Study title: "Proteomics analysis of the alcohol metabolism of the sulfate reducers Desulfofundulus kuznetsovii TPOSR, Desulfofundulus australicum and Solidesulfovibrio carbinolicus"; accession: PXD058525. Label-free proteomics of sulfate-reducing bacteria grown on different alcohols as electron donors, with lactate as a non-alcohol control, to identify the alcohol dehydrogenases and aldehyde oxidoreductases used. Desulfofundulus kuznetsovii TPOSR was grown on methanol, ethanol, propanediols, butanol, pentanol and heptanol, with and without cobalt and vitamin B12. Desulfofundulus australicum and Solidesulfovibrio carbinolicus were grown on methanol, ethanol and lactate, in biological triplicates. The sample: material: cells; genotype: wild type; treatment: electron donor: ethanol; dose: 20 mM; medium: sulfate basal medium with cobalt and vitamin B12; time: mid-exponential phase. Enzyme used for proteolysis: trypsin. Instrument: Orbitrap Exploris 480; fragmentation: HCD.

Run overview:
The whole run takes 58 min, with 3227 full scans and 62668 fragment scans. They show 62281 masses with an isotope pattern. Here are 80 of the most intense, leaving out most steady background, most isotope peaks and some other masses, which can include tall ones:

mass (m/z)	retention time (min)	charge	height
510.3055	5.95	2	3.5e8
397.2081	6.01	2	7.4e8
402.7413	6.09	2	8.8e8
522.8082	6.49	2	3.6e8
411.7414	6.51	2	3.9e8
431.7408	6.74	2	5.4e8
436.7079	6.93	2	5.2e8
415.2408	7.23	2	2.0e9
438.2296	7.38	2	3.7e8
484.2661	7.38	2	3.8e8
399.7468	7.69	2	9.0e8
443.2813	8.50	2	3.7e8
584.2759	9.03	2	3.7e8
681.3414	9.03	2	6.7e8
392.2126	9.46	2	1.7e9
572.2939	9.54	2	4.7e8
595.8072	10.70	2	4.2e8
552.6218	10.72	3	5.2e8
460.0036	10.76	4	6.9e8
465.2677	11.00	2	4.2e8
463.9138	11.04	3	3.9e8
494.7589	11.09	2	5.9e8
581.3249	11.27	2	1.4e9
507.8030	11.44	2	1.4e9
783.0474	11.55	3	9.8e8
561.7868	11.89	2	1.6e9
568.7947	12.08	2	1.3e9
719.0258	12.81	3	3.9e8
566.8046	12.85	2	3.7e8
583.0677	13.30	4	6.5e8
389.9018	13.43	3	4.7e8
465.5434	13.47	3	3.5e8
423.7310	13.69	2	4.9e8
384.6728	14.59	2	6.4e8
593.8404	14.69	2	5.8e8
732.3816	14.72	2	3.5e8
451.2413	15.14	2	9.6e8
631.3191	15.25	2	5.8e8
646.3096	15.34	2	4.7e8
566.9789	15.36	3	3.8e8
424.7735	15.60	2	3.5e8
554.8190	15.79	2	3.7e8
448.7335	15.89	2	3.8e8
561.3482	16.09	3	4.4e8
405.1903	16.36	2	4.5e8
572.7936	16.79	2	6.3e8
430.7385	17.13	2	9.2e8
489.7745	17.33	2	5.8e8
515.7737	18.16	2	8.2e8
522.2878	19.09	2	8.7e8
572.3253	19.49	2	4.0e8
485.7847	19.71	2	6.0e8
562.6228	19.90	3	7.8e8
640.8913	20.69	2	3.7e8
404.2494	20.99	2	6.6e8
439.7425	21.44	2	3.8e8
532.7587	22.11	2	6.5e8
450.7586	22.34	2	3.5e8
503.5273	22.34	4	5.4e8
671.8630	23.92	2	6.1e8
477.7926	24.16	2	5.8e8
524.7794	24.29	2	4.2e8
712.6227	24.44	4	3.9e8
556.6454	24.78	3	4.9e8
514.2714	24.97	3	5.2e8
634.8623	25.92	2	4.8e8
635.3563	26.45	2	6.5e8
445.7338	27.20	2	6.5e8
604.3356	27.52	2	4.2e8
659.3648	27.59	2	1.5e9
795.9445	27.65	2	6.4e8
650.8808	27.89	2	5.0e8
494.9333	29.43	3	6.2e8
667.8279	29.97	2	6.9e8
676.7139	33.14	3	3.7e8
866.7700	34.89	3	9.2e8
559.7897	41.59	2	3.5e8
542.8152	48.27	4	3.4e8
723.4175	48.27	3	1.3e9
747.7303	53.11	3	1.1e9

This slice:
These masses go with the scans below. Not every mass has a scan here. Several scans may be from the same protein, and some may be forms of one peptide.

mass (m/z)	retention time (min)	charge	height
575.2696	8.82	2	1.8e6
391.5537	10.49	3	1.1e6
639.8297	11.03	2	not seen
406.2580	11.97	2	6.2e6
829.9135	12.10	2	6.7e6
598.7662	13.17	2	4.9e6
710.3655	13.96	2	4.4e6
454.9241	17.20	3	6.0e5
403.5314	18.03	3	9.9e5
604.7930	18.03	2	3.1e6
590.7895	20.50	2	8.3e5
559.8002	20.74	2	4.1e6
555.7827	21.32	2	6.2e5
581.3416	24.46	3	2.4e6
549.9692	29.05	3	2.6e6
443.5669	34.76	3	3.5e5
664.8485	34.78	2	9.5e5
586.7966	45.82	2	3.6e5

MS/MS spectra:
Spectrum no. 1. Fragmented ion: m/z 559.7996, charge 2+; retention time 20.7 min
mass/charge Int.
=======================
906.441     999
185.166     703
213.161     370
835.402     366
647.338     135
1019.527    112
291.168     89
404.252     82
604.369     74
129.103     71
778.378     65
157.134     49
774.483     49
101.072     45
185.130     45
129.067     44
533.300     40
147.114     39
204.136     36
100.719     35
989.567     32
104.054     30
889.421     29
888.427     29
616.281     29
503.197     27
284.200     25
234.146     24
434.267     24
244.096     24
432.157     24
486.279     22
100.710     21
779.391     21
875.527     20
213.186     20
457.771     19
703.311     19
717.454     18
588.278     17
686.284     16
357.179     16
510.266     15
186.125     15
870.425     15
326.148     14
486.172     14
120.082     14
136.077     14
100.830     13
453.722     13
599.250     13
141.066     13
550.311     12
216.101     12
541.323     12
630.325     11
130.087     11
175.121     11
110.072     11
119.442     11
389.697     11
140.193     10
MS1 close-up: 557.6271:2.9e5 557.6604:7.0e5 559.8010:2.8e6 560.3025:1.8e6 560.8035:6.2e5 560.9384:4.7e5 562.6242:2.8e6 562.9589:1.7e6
Plausible peptides:
#1 VLAGMNELSGK: very high, 99%
Labelled peaks:
101.07	internal AG-28
104.05	Imm-M
129.07	internal AG
129.10	y1-18
130.09	y1-17
147.11	y1
157.13	internal LA-28
185.13	internal LA
185.17	a2
186.13	y2-18
204.14	y2
213.16	b2
216.10	internal NE-28
244.10	internal NE
284.20	b3
291.17	y3
357.18	internal NEL
389.70	y7^2
404.25	y4
432.16	internal GMNE
453.72	y9^2
510.27	y10^2
533.30	y5
647.34	y6
778.38	y7
835.40	y8
888.43	y9-18
889.42	y9-17
906.44	y9
1019.53	y10

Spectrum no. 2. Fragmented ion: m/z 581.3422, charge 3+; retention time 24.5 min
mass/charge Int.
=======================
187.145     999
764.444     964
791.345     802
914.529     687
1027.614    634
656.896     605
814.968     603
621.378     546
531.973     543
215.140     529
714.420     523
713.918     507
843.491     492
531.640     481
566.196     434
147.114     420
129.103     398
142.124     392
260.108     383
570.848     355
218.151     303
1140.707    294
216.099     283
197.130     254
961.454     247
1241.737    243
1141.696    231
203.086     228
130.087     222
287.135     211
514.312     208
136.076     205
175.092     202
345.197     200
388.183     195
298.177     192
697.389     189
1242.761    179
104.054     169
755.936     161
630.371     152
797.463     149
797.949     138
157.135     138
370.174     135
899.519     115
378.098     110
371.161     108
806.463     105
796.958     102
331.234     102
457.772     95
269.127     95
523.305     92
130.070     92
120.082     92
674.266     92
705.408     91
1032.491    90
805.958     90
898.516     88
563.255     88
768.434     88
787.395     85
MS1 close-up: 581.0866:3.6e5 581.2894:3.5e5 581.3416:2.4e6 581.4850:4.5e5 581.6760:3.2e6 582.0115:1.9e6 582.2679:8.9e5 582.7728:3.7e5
Plausible peptides:
#1 ITTNATLLAGRPAMLAK: very high, 99%
Labelled peaks:
104.05	Imm-M
129.10	y1-18
130.09	y1-17
147.11	y1
175.09	internal AM-28
187.15	a2
197.13	b2-18
203.09	internal AM
215.14	b2
216.10	internal TN
218.15	y2
269.13	internal TNA-18
287.14	internal TNA
298.18	b3-18
331.23	y3
388.18	internal TTNA
457.77	y9^2
514.31	y10^2
570.85	y11^2
621.38	y12^2
630.37	y6
656.90	y13^2
697.39	b7-18
705.41	y14-17^2
713.92	y14^2
714.42	y14^2+i
755.94	y15-17^2
764.44	y15^2
805.96	y16-18^2
806.46	y16-17^2
814.97	y16^2
843.49	y8
899.52	b9
914.53	y9
1027.61	y10
1140.71	y11
1241.74	y12

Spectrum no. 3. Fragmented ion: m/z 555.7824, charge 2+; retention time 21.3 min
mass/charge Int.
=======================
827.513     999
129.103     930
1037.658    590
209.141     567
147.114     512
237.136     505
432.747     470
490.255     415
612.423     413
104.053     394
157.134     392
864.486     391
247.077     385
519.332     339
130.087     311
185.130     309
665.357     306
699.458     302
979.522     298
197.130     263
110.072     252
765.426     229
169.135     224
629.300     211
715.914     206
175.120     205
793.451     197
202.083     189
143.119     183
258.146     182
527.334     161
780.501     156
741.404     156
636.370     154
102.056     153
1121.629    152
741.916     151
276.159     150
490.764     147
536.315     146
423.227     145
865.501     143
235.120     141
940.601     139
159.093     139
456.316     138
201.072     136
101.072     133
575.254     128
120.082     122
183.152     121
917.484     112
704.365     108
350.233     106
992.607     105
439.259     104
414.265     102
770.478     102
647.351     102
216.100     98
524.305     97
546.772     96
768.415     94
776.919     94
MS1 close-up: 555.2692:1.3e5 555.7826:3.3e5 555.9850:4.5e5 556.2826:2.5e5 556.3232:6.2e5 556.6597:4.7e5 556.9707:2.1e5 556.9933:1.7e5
Plausible peptides:
#1 MDAKELFEK: very high, 99%
Labelled peaks:
102.06	Imm-E
104.05	Imm-M
120.08	Imm-F
129.10	y1-18
130.09	y1-17
147.11	y1
247.08	b2
258.15	y2-18
276.16	y2
423.23	y3
432.75	y7^2
536.32	y4
546.77	precursor-18^2
575.25	b5
647.35	y5-18
665.36	y5
793.45	y6
864.49	y7
979.52	y8

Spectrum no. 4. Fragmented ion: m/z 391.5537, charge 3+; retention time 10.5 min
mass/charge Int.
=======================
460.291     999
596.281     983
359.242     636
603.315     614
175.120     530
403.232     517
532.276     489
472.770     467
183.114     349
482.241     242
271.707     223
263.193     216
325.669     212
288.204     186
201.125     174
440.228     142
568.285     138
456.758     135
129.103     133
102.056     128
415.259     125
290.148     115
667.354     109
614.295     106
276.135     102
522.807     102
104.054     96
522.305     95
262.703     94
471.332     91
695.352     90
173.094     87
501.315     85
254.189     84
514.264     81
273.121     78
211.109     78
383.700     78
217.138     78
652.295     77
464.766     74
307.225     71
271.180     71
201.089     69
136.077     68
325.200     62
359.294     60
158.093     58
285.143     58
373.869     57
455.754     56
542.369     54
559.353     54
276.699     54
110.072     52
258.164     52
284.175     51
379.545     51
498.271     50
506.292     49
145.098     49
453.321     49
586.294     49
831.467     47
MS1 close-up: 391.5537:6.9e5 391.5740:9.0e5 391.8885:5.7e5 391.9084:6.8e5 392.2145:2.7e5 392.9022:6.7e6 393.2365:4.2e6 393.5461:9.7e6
Plausible peptides:
#1 EVDRNVTAIR: very high, 99%
Labelled peaks:
102.06	a1
145.10	internal TA-28
158.09	y1-17
173.09	internal TA
175.12	y1
201.13	a2
211.11	b2-18
271.18	y2-17
288.20	y2
359.24	y3
415.26	y7^2
460.29	y4
472.77	y8^2
482.24	b4-18
522.31	y9^2
522.81	y9^2+i
586.29	a5
596.28	b5-18
614.30	b5
695.35	b6-18
Further peaks fit a co-eluting peptide: KKITVAELDR (3+), giving y2 290.15, y3 403.23, b4 471.33, y4 532.28, y5 603.32

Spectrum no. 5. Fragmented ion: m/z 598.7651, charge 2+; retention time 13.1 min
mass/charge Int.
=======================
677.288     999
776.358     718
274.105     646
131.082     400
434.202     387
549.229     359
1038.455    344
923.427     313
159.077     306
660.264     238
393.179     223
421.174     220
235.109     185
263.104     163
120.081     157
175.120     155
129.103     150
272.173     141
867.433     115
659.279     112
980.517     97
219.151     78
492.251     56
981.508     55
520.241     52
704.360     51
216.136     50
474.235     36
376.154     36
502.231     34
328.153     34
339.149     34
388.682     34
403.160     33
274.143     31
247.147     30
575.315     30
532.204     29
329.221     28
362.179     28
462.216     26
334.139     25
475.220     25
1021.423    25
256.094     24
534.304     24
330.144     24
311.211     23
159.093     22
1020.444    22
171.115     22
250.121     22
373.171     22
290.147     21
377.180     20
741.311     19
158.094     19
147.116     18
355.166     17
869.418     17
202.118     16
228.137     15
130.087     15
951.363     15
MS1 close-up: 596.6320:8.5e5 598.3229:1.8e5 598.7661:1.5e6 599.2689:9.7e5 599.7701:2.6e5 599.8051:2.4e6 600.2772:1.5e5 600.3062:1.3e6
Plausible peptides:
#1 SADFVQDGSDR: very high, 99%
Labelled peaks:
120.08	Imm-F
131.08	a2
158.09	y1-17
159.08	b2
175.12	y1
219.15	internal FV-28
228.14	internal VQ
235.11	internal DF-28
247.15	internal FV
256.09	b3-18
263.10	internal DF
274.11	b3
290.15	y2
330.14	y6-18^2
334.14	internal ADF
339.15	y6^2
377.18	y3
388.68	y7^2
393.18	a4
403.16	b4-18
421.17	b4
434.20	y4
462.22	y8^2
492.25	a5
502.23	b5-18
520.24	b5
532.20	y5-17
549.23	y5
659.28	y6-18
660.26	y6-17
677.29	y6
776.36	y7
923.43	y8
1020.44	y9-18
1021.42	y9-17
1038.46	y9

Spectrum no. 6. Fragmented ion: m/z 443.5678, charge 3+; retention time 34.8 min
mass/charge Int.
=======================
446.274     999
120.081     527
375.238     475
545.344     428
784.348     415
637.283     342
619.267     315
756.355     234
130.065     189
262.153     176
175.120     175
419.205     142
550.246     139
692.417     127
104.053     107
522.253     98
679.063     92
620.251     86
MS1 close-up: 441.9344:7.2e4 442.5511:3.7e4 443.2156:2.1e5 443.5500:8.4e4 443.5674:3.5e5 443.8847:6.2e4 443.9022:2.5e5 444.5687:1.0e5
Plausible peptides:
#1 RDFMSFVASIR: very high, 99%
Labelled peaks:
104.05	Imm-M
120.08	Imm-F
175.12	y1
375.24	y3
419.21	b3
446.27	y4
522.25	a4
545.34	y5
550.25	b4
619.27	b5-18
620.25	b5-17
637.28	b5
692.42	y6
756.36	a6
784.35	b6

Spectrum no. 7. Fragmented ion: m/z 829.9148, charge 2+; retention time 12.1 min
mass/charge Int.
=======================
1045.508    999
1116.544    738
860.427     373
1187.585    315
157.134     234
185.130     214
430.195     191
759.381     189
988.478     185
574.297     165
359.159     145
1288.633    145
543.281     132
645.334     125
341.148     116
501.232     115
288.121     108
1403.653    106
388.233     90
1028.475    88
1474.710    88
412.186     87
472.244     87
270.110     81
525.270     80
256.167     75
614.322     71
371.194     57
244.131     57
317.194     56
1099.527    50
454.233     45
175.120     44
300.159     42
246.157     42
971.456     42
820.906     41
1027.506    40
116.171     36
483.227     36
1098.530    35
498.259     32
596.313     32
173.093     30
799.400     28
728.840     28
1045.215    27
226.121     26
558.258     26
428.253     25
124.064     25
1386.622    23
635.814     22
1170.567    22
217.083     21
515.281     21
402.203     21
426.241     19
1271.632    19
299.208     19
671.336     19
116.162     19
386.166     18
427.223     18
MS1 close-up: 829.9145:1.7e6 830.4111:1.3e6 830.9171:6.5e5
Plausible peptides:
#1 AIADTAAGQTNAGEAAAR: very high, 99%
Labelled peaks:
157.13	a2
173.09	internal TA
175.12	y1
185.13	b2
217.08	internal DT
226.12	internal TAA-18
244.13	internal TAA
246.16	y2
256.17	b3
270.11	internal ADT-18
288.12	internal ADT
300.16	internal IAD
317.19	y3
359.16	internal ADTA
371.19	b4
388.23	y4
454.23	b5-18
472.24	b5
525.27	b6-18
543.28	b6
574.30	y6
596.31	b7-18
614.32	b7
635.81	y14-18^2
645.33	y7
671.34	b8
728.84	y16-18^2
759.38	y8
799.40	b9
820.91	precursor-18^2
860.43	y9
971.46	y10-17
988.48	y10
1027.51	y11-18
1028.48	y11-17
1045.51	y11
1098.53	y12-18
1099.53	y12-17
1116.54	y12
1170.57	y13-17
1187.59	y13
1288.63	y14
1386.62	y15-17
1403.65	y15
1474.71	y16

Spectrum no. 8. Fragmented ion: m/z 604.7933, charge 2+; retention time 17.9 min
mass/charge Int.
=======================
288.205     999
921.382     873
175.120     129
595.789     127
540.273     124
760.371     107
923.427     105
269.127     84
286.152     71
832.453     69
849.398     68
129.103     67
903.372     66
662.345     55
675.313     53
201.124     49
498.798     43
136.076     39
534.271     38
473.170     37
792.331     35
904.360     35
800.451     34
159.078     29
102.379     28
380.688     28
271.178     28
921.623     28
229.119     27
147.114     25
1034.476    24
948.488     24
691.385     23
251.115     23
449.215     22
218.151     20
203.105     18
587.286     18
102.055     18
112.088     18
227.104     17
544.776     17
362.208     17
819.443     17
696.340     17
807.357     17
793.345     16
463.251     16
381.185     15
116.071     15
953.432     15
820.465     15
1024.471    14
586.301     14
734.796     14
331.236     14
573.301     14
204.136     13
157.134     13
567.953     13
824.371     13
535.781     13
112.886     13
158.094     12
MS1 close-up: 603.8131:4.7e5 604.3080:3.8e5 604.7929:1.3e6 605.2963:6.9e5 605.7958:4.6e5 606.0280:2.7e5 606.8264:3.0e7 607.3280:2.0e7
Plausible peptides:
#1 ERYPEMDLR: very high, 99%
Labelled peaks:
102.06	a1
112.09	Imm-R-17
136.08	Imm-Y
158.09	y1-17
175.12	y1
201.12	internal DL-28
227.10	internal PE
229.12	internal DL
269.13	b2-17
271.18	y2-17
286.15	b2
288.21	y2
380.69	y6^2
449.22	b3
473.17	internal PEMD
534.27	y4
540.27	y8^2
595.79	precursor-18^2
675.31	b5
760.37	y6
903.37	b7-18
904.36	b7-17
921.38	b7
923.43	y7
1034.48	b8

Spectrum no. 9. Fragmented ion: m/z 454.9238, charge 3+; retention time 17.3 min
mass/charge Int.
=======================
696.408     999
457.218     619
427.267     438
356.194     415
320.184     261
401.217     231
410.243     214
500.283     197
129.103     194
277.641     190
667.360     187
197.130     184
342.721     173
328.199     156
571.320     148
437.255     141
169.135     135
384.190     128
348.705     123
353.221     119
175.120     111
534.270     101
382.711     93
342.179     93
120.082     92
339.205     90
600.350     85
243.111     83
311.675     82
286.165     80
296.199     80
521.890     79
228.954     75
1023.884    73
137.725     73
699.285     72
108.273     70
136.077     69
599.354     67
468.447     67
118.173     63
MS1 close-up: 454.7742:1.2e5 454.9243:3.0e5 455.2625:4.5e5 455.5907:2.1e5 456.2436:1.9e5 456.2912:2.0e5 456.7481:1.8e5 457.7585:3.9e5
Plausible peptides:
#1 DGRQPLPVVPER: very high, 99%
Labelled peaks:
169.14	internal PV-28
175.12	y1
197.13	internal PV
277.64	b5^2
296.20	internal PVV
339.21	internal QPL
348.71	y6^2
382.71	b7^2
384.19	y3-17
401.22	y3
457.22	b4
500.28	y4
599.35	y5
667.36	b6
696.41	y6

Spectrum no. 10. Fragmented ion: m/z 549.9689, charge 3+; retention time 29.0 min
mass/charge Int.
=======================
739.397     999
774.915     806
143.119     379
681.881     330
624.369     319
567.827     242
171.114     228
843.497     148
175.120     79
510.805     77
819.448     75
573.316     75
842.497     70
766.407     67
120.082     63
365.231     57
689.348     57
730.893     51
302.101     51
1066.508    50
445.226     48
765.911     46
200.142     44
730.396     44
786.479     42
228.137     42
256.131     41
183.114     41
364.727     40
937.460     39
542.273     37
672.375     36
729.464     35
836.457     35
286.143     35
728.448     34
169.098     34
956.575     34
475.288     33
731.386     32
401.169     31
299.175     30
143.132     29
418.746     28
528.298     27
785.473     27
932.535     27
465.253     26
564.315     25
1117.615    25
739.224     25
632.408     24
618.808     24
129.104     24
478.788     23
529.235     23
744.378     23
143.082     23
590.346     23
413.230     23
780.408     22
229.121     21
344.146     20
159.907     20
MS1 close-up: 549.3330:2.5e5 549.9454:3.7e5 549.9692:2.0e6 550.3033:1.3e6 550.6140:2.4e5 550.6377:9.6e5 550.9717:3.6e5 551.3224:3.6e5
Plausible peptides:
#1 VADDLNALFVGTTRR: very high, 99%
Labelled peaks:
120.08	Imm-F
143.12	a2
171.11	b2
175.12	y1
200.14	internal LN-28
228.14	internal LN
229.12	internal DL
286.14	b3
299.18	internal LNA
302.10	internal ADD
344.15	internal DDL
401.17	b4
418.75	y7^2
475.29	y8^2
510.81	y9^2
567.83	y10^2
573.32	y5-17
590.35	y5
624.37	y11^2
681.88	y12^2
730.40	y13-18^2
730.89	y13-18^2+i
739.40	y13^2
765.91	y14-18^2
766.41	y14-17^2
774.92	y14^2
819.45	y7-17
932.54	y8-17
1117.62	y10-17

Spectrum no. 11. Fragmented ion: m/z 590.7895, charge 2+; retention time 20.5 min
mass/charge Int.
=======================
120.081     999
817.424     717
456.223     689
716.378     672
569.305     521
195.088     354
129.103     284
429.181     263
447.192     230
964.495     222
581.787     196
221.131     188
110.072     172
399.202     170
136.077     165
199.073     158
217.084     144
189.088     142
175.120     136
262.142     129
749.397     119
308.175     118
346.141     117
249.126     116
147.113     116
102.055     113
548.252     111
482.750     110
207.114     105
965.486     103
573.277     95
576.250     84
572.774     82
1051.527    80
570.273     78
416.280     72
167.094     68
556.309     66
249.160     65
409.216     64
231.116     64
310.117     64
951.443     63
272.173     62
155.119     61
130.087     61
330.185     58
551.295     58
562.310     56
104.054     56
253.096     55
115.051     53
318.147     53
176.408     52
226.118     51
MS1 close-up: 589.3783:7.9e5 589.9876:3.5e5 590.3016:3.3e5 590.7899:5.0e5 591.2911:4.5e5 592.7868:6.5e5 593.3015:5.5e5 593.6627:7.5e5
Plausible peptides:
#1 ESFTFIGHDK: very high, 99%
Labelled peaks:
102.06	a1
110.07	Imm-H
120.08	Imm-F
129.10	y1-18
130.09	y1-17
147.11	y1
167.09	internal GH-28
189.09	a2
195.09	internal GH
199.07	b2-18
217.08	b2
221.13	internal FT-28
231.12	internal FT-18
249.13	internal FT
253.10	internal HD
262.14	y2
308.18	internal IGH
310.12	internal GHD
346.14	b3-18
399.20	y3
409.22	y7^2
447.19	b4-18
456.22	y4
482.75	y8^2
551.30	y5-18
569.31	y5
581.79	precursor-18^2
716.38	y6
817.42	y7
964.50	y8
1051.53	y9

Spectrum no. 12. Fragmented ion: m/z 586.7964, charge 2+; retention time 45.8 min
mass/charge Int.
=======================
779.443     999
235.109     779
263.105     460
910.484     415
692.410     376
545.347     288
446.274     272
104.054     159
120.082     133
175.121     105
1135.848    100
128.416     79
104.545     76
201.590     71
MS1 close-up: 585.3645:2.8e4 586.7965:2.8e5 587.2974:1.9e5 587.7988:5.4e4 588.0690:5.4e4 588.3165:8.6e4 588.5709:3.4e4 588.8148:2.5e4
Against scan 6, the neutral mass is about 156.10 Da lighter. Shared peaks include scan 6's y1, y4, y5 and y6. Moved by the same mass: scan 6's b3 to 263.11 (b2 here).
Plausible peptides:
#1 DFMSFVASIR: very high, 99%
Labelled peaks:
104.05	Imm-M
120.08	Imm-F
175.12	y1
235.11	a2
263.11	b2
446.27	y4
545.35	y5
692.41	y6
779.44	y7
910.48	y8

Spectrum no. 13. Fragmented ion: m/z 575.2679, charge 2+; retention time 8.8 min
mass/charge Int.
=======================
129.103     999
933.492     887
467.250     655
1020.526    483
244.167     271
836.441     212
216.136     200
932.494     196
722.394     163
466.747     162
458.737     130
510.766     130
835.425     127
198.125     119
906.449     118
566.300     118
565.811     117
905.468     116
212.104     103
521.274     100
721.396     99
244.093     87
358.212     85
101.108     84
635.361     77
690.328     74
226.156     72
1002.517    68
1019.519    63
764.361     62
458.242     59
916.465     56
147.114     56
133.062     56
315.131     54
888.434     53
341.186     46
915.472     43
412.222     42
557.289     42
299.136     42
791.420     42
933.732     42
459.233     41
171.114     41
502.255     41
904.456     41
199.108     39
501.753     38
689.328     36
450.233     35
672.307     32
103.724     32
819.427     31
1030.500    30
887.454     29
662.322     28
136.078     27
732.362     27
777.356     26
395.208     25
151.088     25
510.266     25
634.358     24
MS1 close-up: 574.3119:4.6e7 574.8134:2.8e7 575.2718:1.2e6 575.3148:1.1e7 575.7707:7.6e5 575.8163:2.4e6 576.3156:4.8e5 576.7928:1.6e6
Plausible peptides:
#1 DQAAGAADTMAK: high, 90%
Labelled peaks:
101.11	Imm-K
129.10	y1-18
147.11	y1
244.09	b2
315.13	b3
450.23	y4
689.33	y7-18
764.36	y8
888.43	y10-18
906.45	y10
Further peaks fit a co-eluting peptide: KSPNSLYNPK (2+), giving b2 216.14, y2 244.17, y3 358.21, y4 521.27, y5 634.36, b8 904.46, y9 1019.52

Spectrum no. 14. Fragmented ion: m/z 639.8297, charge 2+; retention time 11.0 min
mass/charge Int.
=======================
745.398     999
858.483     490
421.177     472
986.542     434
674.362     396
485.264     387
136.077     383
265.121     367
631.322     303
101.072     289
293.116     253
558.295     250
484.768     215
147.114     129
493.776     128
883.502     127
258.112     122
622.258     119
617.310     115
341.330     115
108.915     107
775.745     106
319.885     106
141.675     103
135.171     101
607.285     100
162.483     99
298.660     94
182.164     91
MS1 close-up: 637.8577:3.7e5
Plausible peptides: unidentified

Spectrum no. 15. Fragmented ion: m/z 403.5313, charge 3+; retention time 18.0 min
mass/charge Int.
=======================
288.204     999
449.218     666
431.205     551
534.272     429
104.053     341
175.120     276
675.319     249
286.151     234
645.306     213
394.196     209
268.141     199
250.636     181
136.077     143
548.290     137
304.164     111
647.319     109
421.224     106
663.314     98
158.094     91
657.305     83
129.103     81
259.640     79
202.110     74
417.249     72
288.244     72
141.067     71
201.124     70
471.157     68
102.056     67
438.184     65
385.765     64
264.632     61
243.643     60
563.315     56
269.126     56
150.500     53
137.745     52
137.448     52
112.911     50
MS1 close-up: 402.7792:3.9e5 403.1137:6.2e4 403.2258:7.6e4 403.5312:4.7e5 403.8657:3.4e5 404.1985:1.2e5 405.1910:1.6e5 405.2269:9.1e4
Same neutral mass as scan 8, in a different charge state and at about the same time. The peaks in common include that scan's b2, b3, b5, y1, y2 and y4.
Plausible peptides:
#1 ERYPEMDLR: very high, 99%
Labelled peaks:
102.06	a1
104.05	Imm-M
136.08	Imm-Y
158.09	y1-17
175.12	y1
264.63	b4-18^2
268.14	b2-18
269.13	b2-17
286.15	b2
288.20	y2
421.22	a3
431.21	b3-18
449.22	b3
534.27	y4
645.31	y5-18
647.32	a5
657.31	b5-18
663.31	y5
675.32	b5

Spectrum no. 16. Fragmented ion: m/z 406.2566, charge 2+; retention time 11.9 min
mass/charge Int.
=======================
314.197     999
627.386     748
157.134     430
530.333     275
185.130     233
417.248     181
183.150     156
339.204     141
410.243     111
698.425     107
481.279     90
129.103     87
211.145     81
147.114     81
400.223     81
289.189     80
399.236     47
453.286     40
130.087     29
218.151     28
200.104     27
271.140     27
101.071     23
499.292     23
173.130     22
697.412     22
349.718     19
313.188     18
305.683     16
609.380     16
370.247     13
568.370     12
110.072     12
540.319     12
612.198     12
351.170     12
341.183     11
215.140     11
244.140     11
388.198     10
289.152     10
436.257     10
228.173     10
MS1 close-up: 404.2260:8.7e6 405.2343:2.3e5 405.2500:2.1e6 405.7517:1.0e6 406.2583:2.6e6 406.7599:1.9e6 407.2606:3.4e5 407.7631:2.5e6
Plausible peptides:
#1 LAPLQAAK: very high, 99%
Labelled peaks:
101.07	Imm-Q
129.10	y1-18
130.09	y1-17
147.11	y1
157.13	a2
183.15	internal PL-28
185.13	b2
200.10	internal QA
211.15	internal PL
218.15	y2
271.14	internal QAA
289.19	y3
305.68	y6-17^2
313.19	internal LQA
314.20	y6^2
339.20	internal PLQ
349.72	y7^2
399.24	y4-18
400.22	y4-17
410.24	internal APLQ
417.25	y4
481.28	internal PLQAA
530.33	y5
627.39	y6
698.43	y7

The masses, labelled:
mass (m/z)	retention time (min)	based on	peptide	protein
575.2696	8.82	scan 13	DQAAGAADTMAK	Methyl-accepting chemotaxis protein (A0A4P6HPR1)
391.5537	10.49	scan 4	EVDRNVTAIR	Methyl-accepting chemotaxis protein (A0A4P6HPR1)
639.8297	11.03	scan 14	not assigned	-
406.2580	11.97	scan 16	LAPLQAAK	ferredoxin:thioredoxin reductase (A0A4P6HK51)
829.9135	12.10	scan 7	AIADTAAGQTNAGEAAAR	Methyl-accepting chemotaxis protein (A0A4P6HPR1)
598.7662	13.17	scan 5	SADFVQDGSDR	moaA
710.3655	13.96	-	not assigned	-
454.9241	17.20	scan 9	DGRQPLPVVPER	ferredoxin:thioredoxin reductase (A0A4P6HK51)
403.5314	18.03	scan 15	ERYPEMDLR	moaA
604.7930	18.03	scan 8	ERYPEMDLR	moaA
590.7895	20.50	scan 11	ESFTFIGHDK	moaA
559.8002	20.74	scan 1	VLAGMNELSGK	Methyl-accepting chemotaxis protein (A0A4P6HPR1)
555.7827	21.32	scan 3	MDAKELFEK	ferredoxin:thioredoxin reductase (A0A4P6HK51)
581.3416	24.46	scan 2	ITTNATLLAGRPAMLAK	moaA
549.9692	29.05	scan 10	VADDLNALFVGTTRR	Methyl-accepting chemotaxis protein (A0A4P6HPR1)
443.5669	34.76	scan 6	RDFMSFVASIR	moaA
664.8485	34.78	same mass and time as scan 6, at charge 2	RDFMSFVASIR	moaA
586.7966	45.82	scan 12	DFMSFVASIR	moaA

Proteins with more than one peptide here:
- Scans 1, 4, 7, 10 and 13: 5 peptides of Methyl-accepting chemotaxis protein (C3Y92_16180, A0A4P6HPR1, Solidesulfovibrio carbinolicus). These scans cover residues 302-324, 397-406, 453-470 and 499-513 of its 513 residues.
- Scans 2, 5, 6, 8, 11, 12 and 15: 6 peptides of GTP 3',8-cyclase (moaA, A0A4P6HQA5, Solidesulfovibrio carbinolicus). These scans cover residues 39-48, 81-117 and 222-232 of its 335 residues.
- Scans 3, 9 and 16: 3 peptides of ferredoxin:thioredoxin reductase (C3Y92_02780, A0A4P6HK51, Solidesulfovibrio carbinolicus). These scans cover residues 1-17 and 91-102 of its 113 residues.